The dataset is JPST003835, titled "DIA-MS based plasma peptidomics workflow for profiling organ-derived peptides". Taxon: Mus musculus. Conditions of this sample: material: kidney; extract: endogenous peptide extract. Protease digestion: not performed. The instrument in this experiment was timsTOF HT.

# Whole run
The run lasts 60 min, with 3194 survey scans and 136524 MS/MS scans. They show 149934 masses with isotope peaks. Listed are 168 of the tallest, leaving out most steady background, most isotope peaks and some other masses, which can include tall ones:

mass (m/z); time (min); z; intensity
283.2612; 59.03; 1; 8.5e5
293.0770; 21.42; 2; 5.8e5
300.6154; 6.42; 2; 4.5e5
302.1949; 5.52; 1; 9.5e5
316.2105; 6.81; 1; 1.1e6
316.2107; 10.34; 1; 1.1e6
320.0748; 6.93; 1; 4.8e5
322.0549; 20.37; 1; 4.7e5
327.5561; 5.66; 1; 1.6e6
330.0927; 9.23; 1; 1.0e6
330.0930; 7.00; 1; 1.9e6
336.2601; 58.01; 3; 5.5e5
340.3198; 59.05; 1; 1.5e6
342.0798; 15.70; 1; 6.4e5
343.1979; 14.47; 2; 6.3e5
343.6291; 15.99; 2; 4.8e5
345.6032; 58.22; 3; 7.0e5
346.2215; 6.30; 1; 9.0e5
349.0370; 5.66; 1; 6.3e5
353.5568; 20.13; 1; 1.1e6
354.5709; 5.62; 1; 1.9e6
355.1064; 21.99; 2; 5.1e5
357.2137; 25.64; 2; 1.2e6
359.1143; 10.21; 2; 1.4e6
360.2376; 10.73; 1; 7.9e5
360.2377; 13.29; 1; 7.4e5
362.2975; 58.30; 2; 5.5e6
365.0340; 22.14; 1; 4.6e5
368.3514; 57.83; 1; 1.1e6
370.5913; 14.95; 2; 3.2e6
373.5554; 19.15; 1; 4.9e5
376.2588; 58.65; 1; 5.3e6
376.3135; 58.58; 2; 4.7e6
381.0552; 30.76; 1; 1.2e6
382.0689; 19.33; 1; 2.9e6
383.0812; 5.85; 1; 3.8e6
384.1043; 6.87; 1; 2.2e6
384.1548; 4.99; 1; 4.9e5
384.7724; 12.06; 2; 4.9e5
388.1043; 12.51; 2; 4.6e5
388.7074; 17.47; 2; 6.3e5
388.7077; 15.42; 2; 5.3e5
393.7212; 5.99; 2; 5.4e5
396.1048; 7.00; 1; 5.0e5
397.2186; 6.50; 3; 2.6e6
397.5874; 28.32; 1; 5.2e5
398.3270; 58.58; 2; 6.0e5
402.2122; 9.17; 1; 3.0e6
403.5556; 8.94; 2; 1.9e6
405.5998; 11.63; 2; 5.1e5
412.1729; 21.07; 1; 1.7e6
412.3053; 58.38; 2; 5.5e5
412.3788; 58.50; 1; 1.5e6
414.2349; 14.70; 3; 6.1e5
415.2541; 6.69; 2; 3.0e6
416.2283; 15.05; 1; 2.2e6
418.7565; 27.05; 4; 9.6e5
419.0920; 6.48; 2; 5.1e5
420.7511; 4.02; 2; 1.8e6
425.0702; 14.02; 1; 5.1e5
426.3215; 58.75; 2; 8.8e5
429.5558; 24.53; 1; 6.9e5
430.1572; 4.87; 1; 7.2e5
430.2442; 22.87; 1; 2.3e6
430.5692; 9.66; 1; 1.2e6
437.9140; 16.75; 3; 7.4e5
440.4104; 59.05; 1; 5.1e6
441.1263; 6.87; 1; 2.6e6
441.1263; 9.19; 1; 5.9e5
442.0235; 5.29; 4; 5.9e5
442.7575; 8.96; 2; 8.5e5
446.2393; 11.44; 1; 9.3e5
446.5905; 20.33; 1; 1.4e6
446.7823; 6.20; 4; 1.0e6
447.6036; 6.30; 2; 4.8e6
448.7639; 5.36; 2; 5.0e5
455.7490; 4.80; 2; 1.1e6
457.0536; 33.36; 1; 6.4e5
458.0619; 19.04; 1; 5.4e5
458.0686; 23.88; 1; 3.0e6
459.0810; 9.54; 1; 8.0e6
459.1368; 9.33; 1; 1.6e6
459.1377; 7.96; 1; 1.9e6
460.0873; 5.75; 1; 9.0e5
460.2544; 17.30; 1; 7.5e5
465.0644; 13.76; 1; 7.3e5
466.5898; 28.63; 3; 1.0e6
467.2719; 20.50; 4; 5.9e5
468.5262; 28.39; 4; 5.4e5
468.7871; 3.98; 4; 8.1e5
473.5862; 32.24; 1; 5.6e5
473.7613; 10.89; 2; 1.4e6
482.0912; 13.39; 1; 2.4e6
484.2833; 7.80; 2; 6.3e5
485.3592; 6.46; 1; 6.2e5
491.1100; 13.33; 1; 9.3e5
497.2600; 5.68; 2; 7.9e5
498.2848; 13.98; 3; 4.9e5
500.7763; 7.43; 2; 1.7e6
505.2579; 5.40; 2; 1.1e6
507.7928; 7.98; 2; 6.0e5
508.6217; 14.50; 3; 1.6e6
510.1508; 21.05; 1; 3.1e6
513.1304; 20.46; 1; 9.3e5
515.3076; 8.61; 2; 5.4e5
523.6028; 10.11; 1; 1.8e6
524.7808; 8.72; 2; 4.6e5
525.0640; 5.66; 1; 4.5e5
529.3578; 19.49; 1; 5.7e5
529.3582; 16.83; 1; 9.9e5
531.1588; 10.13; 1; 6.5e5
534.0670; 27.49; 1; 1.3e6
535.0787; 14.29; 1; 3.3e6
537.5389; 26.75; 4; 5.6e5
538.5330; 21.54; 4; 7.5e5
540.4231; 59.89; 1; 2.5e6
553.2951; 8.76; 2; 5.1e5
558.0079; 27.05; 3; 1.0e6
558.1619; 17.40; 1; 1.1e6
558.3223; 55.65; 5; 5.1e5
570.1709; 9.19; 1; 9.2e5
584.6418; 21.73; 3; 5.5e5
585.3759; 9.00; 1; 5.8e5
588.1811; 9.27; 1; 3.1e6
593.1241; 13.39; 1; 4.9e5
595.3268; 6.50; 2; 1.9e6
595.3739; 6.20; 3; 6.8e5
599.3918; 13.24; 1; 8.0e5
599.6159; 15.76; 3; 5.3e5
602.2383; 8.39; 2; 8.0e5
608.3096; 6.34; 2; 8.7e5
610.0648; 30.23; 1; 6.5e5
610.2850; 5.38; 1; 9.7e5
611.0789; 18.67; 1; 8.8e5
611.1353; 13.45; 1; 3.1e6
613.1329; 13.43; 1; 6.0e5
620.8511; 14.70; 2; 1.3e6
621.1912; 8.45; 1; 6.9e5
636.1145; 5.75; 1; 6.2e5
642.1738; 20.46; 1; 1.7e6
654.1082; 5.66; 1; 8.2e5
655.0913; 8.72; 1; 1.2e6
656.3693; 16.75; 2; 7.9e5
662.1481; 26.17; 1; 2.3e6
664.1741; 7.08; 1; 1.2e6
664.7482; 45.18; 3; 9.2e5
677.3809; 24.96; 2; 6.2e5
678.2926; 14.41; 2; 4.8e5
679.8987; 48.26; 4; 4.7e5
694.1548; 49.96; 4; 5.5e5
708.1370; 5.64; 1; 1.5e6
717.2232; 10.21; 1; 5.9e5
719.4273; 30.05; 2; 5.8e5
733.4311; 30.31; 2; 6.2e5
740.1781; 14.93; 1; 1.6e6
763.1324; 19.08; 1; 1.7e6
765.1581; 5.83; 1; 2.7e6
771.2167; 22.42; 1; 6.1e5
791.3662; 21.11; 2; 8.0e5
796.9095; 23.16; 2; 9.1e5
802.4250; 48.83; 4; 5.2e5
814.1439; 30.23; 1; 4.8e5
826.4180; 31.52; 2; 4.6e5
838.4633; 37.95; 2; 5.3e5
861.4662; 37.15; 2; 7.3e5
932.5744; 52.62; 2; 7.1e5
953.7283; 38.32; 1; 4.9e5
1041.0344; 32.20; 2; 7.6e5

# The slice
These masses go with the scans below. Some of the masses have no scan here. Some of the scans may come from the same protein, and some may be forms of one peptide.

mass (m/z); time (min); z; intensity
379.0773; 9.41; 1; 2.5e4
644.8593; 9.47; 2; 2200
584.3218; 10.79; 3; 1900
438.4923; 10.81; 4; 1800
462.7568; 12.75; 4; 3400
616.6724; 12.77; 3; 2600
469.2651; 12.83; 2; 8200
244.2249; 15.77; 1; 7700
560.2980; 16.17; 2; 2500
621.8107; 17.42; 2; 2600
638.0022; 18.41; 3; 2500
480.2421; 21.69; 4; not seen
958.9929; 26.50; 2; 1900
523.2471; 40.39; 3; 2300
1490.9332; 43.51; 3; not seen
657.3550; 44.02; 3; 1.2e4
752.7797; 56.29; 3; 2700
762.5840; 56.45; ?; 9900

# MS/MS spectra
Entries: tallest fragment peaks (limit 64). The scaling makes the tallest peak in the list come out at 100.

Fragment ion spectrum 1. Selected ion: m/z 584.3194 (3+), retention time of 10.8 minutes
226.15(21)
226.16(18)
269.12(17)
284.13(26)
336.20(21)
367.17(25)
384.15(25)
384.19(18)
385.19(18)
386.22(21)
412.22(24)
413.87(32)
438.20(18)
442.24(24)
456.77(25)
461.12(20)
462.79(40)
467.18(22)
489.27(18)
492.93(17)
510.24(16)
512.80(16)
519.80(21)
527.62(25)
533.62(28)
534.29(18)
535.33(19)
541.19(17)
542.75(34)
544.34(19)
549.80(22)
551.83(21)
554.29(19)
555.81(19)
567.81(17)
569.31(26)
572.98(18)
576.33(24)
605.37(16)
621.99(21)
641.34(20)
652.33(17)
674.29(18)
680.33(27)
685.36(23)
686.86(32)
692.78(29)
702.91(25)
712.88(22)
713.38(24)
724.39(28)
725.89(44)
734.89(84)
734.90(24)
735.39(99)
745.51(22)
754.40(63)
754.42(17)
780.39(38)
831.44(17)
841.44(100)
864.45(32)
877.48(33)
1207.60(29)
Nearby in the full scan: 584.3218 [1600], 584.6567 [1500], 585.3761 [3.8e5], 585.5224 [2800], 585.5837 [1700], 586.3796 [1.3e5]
Suggested sequence: GPKPFSAPKPQTSPSPK (90%)
Fragment annotation: 412.22 = y8-H2O²⁺, 569.31 = y11²⁺, 685.36 = b7, 725.89 = y14-H2O²⁺, 734.89 = y14²⁺, 735.39 = y14²⁺ 13C, 754.40 = b15²⁺, 841.44 = y8

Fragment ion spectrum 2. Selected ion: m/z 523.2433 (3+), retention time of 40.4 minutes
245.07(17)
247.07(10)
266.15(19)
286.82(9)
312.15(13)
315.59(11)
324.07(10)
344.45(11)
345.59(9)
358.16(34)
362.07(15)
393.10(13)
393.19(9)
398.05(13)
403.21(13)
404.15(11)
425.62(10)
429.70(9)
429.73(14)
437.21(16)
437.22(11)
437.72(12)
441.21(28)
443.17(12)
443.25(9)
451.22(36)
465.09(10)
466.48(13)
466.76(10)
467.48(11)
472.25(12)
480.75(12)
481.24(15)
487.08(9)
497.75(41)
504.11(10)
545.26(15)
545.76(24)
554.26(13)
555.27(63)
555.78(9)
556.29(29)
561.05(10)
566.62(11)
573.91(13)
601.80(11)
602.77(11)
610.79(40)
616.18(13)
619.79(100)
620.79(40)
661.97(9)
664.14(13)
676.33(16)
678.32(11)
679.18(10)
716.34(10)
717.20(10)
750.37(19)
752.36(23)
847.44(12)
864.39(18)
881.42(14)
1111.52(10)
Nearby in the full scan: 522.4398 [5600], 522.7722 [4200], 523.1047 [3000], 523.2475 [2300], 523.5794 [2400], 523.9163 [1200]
Suggested sequence: ESLEDLMARMKNM (90%)
Fragment annotation: 247.07 = y2-NH3, 312.15 = b3-H2O, 358.16 = internal-LED, 441.21 = y7²⁺, 451.22 = y11³⁺, 497.75 = y8²⁺, 555.27 = y9²⁺, 610.79 = y10-H2O²⁺, 619.79 = y10²⁺, 676.33 = y11²⁺, 750.37 = y6, 864.39 = y7-NH3, 881.42 = y7

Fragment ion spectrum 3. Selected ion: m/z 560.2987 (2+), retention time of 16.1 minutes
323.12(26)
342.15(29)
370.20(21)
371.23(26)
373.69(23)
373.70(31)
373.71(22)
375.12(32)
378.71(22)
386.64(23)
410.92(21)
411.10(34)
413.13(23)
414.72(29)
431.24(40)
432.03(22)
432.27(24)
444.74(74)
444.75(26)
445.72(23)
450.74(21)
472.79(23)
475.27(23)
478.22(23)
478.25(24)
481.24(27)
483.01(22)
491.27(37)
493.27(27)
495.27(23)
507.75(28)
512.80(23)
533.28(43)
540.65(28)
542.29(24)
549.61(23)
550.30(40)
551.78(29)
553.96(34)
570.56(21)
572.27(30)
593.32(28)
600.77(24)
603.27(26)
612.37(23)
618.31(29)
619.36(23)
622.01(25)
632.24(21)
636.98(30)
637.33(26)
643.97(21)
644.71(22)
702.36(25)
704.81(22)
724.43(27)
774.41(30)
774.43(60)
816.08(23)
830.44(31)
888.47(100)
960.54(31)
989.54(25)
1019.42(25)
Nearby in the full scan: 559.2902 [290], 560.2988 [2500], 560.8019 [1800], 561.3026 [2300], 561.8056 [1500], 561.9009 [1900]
Suggested sequence: AAFSRQLNVN (60%)
Fragment annotation: 378.71 = b7-H2O²⁺, 444.74 = b8²⁺, 533.28 = b5, 551.78 = precursor-NH3²⁺, 774.43 = b7, 830.44 = y7, 888.47 = b8

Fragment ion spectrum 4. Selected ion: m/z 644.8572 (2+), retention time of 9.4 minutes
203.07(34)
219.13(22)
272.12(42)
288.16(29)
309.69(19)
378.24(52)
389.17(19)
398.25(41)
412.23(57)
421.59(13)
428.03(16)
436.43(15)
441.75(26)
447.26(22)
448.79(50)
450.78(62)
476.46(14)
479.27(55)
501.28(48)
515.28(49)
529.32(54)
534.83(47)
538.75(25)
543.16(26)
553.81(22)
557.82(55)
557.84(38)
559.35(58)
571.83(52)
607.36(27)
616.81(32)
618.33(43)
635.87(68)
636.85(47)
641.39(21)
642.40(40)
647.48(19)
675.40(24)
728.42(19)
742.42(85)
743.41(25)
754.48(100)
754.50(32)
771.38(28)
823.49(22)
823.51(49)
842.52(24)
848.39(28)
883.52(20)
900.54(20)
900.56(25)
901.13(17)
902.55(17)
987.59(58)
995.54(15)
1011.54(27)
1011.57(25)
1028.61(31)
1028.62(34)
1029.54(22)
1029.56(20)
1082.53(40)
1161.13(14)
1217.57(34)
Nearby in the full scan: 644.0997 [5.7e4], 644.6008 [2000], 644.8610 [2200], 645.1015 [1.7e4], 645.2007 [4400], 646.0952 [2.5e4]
Suggested sequence: DSVSPKKSTVLQ (99%)
Fragment annotation: 203.07 = b2, 288.16 = internal-STV, 389.17 = b4, 450.78 = y8²⁺, 515.28 = b10²⁺, 534.83 = y10-H2O²⁺, 571.83 = b11²⁺, 675.40 = y6, 742.42 = b7, 883.52 = y8-NH3, 900.56 = y8, 987.59 = y9, 1011.54 = b10-H2O, 1029.56 = b10

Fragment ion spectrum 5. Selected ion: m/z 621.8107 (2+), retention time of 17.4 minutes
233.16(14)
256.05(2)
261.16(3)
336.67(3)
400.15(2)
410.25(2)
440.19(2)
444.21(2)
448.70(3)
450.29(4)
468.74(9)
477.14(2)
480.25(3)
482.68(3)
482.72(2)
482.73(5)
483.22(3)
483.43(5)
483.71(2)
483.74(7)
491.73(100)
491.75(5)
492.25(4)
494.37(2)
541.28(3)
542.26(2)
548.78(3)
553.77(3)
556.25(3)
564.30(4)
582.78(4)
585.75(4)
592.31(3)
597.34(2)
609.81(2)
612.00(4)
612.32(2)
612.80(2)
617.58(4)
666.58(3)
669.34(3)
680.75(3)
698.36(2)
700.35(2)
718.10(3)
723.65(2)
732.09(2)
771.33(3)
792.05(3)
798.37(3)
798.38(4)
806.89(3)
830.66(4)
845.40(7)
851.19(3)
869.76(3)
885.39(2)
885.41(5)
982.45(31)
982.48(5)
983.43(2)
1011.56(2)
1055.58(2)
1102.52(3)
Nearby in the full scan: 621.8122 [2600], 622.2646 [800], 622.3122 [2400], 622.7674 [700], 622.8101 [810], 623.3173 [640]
Suggested sequence: FLPSELRDEH (99%)
Fragment annotation: 233.16 = a2, 261.16 = b2, 400.15 = y3, 482.72 = y8-H2O²⁺, 483.22 = y8-NH3²⁺, 491.73 = y8²⁺, 556.25 = y4, 612.80 = precursor-H2O²⁺, 669.34 = y5, 798.38 = y6, 885.41 = y7, 982.45 = y8

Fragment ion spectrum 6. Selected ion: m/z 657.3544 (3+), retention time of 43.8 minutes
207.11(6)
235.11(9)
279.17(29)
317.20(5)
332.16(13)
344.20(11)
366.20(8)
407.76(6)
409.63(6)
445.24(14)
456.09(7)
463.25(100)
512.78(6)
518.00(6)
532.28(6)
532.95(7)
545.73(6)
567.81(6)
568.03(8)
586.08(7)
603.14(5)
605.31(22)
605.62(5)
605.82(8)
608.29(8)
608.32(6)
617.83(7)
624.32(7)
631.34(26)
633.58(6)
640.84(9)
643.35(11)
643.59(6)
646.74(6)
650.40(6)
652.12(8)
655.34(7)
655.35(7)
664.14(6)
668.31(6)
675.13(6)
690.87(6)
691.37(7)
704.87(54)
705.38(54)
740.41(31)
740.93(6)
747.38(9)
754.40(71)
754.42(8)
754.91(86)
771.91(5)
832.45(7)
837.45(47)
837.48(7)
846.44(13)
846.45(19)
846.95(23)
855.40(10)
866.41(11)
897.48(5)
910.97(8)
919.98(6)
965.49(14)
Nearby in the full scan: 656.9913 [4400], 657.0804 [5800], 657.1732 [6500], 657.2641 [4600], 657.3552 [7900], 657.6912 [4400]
Suggested sequence: AKPFVPNVHAAEFVPSFL (90%)
Fragment annotation: 207.11 = internal-SF-CO, 235.11 = internal-SF, 279.17 = y2, 332.16 = internal-PSF, 344.20 = internal-PFV, 366.20 = y3, 445.24 = y4-H2O, 463.25 = y4, 631.34 = b12²⁺, 691.37 = y6-H2O, 704.87 = b13²⁺, 705.38 = y13-H2O²⁺, 754.40 = b14²⁺, 754.42 = b7, 754.91 = y14-H2O²⁺, 837.45 = y15²⁺, 846.45 = b16²⁺, 846.95 = b16²⁺ 13C, 910.97 = b17-H2O²⁺, 919.98 = b17²⁺

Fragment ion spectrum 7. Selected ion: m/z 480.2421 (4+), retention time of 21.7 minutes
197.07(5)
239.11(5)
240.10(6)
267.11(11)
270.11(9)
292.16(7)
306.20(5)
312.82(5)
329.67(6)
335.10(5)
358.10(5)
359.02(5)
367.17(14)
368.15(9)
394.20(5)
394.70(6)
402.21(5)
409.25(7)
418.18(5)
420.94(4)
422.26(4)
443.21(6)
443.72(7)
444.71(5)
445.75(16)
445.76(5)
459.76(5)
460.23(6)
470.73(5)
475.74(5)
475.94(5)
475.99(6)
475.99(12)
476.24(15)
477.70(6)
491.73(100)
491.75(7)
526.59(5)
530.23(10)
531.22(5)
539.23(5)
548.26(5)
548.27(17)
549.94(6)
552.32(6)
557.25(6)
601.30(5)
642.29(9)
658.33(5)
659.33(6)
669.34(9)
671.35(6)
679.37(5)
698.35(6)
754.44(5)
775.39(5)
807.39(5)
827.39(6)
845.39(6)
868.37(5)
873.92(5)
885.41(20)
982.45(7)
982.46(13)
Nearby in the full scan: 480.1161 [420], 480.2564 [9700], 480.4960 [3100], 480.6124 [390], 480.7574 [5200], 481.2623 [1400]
Compared with scan 5, the neutral mass is about 675.33 Da heavier. Shared peaks include that scan's y5, y7, y8 and y8²⁺.
Suggested sequence: QQQYKFLPSELRDEH (90%)
Fragment annotation: 239.11 = b2-H2O, 240.10 = b2-NH3, 267.11 = y2-H2O, 292.16 = internal-YK, 329.67 = b5-H2O²⁺, 367.17 = b3-H2O, 368.15 = b3-NH3, 443.21 = y7²⁺, 460.23 = b7-NH3²⁺, 475.74 = precursor-H2O⁴⁺, 475.99 = precursor-NH3⁴⁺, 475.99 = precursor-H2O⁴⁺ 13C, 476.24 = precursor-H2O⁴⁺ 13C2, 491.73 = y8²⁺, 530.23 = b4-H2O, 531.22 = b4-NH3, 539.23 = y4-NH3, 548.27 = y9²⁺, 552.32 = internal-YKFL, 658.33 = b5-H2O, 669.34 = y5, 698.35 = internal-PSELRD, 868.37 = y7-NH3, 885.41 = y7, 982.46 = y8

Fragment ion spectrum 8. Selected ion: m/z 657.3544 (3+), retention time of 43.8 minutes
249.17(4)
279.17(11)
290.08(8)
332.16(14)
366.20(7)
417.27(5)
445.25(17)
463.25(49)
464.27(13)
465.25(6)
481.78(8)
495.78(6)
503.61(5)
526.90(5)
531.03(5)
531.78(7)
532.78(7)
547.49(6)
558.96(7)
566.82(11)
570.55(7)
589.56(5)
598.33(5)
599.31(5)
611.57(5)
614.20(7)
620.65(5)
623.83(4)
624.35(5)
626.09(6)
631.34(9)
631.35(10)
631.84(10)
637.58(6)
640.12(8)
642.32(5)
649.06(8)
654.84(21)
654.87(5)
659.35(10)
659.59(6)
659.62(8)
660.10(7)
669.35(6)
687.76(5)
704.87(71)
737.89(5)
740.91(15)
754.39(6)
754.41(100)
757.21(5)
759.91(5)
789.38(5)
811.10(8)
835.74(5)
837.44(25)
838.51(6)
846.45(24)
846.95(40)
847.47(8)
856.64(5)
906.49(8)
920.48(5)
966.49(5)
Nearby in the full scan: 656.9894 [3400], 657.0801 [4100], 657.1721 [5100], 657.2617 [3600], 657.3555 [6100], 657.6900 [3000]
Same precursor as scan 6 and at about the same time. Shared peaks include that scan's b12²⁺, b13²⁺, b14²⁺, b16²⁺, y2, y3, y4 and y15²⁺.
Suggested sequence: AKPFVPNVHAAEFVPSFL (90%)
Fragment annotation: 279.17 = y2, 332.16 = internal-PSF, 366.20 = y3, 445.25 = y4-H2O, 463.25 = y4, 495.78 = b9²⁺, 566.82 = b11²⁺, 631.34 = b12²⁺, 631.84 = b12²⁺ 13C, 704.87 = b13²⁺, 754.41 = b14²⁺, 837.44 = y15²⁺, 846.45 = b16²⁺, 846.95 = b16²⁺ 13C

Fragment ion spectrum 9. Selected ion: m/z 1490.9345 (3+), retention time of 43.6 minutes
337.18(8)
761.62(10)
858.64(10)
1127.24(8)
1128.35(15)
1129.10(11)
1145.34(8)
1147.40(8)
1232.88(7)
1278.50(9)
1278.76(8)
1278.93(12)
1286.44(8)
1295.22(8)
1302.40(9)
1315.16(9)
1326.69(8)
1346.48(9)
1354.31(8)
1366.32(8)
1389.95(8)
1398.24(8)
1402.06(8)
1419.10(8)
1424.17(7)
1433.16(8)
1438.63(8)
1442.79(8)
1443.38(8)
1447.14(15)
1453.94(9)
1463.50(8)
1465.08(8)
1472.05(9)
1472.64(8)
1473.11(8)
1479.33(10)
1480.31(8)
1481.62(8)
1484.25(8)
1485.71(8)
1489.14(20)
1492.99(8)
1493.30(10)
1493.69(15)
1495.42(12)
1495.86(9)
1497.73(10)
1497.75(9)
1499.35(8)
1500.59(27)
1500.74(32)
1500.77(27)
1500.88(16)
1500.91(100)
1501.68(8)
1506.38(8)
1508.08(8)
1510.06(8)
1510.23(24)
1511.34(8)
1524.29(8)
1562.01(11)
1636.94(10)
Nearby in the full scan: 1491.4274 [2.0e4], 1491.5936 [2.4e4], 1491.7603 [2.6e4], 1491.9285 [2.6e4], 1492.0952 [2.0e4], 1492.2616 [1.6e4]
Suggested sequence: unknown

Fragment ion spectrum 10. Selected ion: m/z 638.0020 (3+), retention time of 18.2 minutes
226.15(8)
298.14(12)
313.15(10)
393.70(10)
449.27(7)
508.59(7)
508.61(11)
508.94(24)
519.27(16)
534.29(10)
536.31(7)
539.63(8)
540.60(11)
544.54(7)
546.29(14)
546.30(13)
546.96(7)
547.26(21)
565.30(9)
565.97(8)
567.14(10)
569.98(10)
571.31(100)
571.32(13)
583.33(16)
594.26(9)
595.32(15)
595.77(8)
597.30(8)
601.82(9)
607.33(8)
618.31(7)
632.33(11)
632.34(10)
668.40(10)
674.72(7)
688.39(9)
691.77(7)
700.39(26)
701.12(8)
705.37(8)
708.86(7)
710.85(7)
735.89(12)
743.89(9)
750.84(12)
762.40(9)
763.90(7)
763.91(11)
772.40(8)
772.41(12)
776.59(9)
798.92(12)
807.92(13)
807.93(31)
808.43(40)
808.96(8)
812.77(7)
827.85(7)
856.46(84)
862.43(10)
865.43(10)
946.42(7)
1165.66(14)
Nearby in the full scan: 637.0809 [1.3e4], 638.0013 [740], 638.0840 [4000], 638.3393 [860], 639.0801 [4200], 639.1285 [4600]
Suggested sequence: [+42.0106]-SAPAGSPHPAAGARMPPKLG (90%)
Fragment annotation: 298.14 = b3, 571.31 = y18³⁺, 583.33 = y12²⁺, 632.33 = precursor-NH3³⁺, 700.39 = y14²⁺, 763.90 = y16-NH3²⁺, 772.41 = y16²⁺, 798.92 = y17-H2O²⁺, 807.93 = y17²⁺, 808.43 = y17²⁺ 13C, 856.46 = y18²⁺, 862.43 = b18²⁺, 1165.66 = y12

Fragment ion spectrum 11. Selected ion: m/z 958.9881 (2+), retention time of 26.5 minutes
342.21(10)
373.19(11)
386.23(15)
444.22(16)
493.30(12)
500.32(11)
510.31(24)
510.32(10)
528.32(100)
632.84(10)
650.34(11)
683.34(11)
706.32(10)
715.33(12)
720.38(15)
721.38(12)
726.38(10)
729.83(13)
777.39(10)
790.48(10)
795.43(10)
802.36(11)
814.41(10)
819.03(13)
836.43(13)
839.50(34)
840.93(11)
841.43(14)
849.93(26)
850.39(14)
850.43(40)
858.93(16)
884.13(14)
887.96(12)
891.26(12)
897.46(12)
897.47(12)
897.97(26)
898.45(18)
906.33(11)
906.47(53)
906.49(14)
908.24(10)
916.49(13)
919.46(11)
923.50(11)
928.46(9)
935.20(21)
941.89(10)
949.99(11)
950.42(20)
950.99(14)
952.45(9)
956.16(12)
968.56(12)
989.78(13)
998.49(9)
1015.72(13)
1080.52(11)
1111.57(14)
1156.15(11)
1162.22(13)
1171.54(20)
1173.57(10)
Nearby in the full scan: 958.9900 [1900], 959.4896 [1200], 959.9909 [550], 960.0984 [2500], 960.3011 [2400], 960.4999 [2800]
Suggested sequence: AAKASVPTIQDQASAMQLS (90%)
Fragment annotation: 342.21 = b4, 373.19 = internal-MQL, 500.32 = a6, 510.31 = b6-H2O, 528.32 = b6, 632.84 = b13-NH3²⁺, 683.34 = internal-PTIQDQ, 720.38 = b15²⁺, 777.39 = b16-NH3²⁺, 839.50 = b9, 840.93 = b17-H2O²⁺, 841.43 = b17-NH3²⁺, 849.93 = b17²⁺, 850.43 = b17²⁺ 13C, 887.96 = y17²⁺, 897.46 = b18-H2O²⁺, 897.97 = b18-NH3²⁺, 906.47 = b18²⁺, 949.99 = precursor-H2O²⁺, 950.42 = y9, 1173.57 = y11-H2O

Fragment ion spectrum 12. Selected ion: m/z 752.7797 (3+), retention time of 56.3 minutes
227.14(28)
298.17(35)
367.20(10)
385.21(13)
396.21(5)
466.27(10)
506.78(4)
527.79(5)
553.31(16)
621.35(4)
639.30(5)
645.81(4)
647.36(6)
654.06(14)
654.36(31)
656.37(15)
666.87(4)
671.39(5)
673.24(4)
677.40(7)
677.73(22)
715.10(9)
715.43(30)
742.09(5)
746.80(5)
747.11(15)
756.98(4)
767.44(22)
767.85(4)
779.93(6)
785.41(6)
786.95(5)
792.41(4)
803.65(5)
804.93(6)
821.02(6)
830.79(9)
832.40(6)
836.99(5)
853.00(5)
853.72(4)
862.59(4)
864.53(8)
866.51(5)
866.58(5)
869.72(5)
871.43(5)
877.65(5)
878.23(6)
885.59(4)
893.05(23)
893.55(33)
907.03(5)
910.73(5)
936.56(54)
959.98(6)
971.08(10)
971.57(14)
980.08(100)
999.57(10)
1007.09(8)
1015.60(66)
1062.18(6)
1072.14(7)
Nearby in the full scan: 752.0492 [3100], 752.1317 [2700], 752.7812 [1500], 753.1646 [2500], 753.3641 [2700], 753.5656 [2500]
Suggested sequence: [+42.0106]-ALASSGSGAGLLRFLRLVGQLK (90%)
Fragment annotation: 227.14 = b2, 298.17 = b3, 367.20 = b4-H2O, 385.21 = b4, 677.40 = y20³⁺, 715.10 = y21³⁺, 747.11 = precursor-NH3³⁺, 756.98 = y13²⁺, 821.02 = y15²⁺, 864.53 = y16²⁺, 893.05 = y17²⁺, 893.55 = y17²⁺ 13C, 936.56 = y18²⁺, 971.08 = y19-H2O²⁺, 971.57 = y19-NH3²⁺, 980.08 = y19²⁺, 1007.09 = y20-NH3²⁺, 1015.60 = y20²⁺, 1072.14 = y21²⁺

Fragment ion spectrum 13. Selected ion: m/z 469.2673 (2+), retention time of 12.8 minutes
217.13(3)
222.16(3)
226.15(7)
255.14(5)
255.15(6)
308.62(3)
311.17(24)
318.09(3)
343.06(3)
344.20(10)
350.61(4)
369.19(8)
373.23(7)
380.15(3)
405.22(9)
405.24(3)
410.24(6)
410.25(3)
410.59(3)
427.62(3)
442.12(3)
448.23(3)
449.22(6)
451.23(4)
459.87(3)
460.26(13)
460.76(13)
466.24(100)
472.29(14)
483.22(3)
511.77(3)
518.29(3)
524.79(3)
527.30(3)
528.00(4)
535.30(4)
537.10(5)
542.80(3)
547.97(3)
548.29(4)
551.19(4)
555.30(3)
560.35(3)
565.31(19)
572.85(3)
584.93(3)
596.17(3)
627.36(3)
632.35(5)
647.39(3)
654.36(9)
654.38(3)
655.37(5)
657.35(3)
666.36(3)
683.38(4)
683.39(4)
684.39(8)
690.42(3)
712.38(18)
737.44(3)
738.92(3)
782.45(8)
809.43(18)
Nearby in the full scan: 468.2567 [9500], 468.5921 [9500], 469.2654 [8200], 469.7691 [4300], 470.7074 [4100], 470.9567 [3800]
Suggested sequence: KPFVPNVH (99%)
Fragment annotation: 226.15 = b2, 255.15 = y2, 311.17 = internal-VPN, 344.20 = internal-PFV, 369.19 = y3, 373.23 = b3, 405.22 = y7²⁺, 410.24 = internal-VPNV, 448.23 = y4-H2O, 449.22 = y4-NH3, 460.26 = precursor-H2O²⁺, 460.76 = precursor-NH3²⁺, 466.24 = y4, 472.29 = b4, 548.29 = y5-NH3, 565.31 = y5, 654.36 = internal-PFVPNV, 666.36 = b6-NH3, 683.38 = b6, 712.38 = y6, 782.45 = b7, 809.43 = y7

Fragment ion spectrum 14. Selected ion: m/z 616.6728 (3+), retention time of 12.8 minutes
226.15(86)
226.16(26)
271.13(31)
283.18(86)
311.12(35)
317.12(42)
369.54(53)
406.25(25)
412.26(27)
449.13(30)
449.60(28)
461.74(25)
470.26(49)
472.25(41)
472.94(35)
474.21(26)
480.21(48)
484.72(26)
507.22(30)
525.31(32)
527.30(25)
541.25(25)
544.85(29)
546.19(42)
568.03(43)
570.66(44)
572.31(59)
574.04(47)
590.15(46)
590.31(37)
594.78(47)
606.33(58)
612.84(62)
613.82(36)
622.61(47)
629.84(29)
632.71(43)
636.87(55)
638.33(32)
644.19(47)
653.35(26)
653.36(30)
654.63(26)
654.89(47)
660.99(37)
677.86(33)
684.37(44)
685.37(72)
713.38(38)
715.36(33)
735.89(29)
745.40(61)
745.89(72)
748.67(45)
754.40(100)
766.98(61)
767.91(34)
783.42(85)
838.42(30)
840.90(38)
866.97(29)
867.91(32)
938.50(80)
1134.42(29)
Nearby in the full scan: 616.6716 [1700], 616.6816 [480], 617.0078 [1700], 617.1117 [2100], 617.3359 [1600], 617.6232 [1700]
Relative to scan 1, this peptide measures about 97.06 Da heavier. The peaks in common include that scan's b7 and b15²⁺. Shifted by that mass, divided by the ion's charge: that scan's y8 to 938.50 (y9 here), y14²⁺ to 783.42 (y15²⁺ here).
Suggested sequence: GPKPFSAPKPQTSPSPKP (90%)
Fragment annotation: 226.16 = y2-H2O, 283.18 = b3, 525.31 = y5, 527.30 = b5, 653.35 = b13-H2O²⁺, 685.37 = b7, 713.38 = y7, 745.40 = b15-H2O²⁺, 745.89 = b15-NH3²⁺, 754.40 = b15²⁺, 783.42 = y15²⁺, 866.97 = b17²⁺, 938.50 = y9

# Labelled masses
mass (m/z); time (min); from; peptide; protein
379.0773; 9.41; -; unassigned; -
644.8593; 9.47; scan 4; DSVSPKKSTVLQ; Tln1
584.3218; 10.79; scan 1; GPKPFSAPKPQTSPSPK; Cap1
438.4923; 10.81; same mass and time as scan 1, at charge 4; GPKPFSAPKPQTSPSPK; Cap1
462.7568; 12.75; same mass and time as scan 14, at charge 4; GPKPFSAPKPQTSPSPKP; Cap1
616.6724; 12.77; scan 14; GPKPFSAPKPQTSPSPKP; Cap1
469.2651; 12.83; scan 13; KPFVPNVH; Gspt1
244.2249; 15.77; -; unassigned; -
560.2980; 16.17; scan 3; AAFSRQLNVN (uncertain); Gspt1, if the peptide is right
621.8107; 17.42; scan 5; FLPSELRDEH; Tln1
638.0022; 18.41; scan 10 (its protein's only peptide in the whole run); [+42.0106]-SAPAGSPHPAAGARMPPKLG; Sec24b (rests on one peptide)
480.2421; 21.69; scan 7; QQQYKFLPSELRDEH; Tln1
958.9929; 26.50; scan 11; AAKASVPTIQDQASAMQLS; Tln1
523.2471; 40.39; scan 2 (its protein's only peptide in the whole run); ESLEDLMARMKNM; Uba5 (rests on one peptide)
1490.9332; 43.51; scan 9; unassigned; -
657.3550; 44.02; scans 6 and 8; AKPFVPNVHAAEFVPSFL; Gspt1
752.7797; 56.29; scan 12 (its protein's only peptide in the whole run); [+42.0106]-ALASSGSGAGLLRFLRLVGQLK; Hddc2 (rests on one peptide)
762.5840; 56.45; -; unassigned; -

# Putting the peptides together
- Scans 1 and 14: 2 peptides of Adenylyl cyclase-associated protein 1 (Cap1, P40124). These scans cover residues 295-312 of its 474 residues.
- Scans 4, 5, 7 and 11: 4 peptides of Talin-1 (Tln1, P26039). These scans cover residues 422-433, 1003-1021 and 2527-2541 of its 2541 residues.
- Scans 6, 8 and 13: 2 peptides of Eukaryotic peptide chain release factor GTP-binding subunit ERF3A (Gspt1, Q8R050). These scans cover residues 73-90 of its 636 residues. Scan 3 may belong here too.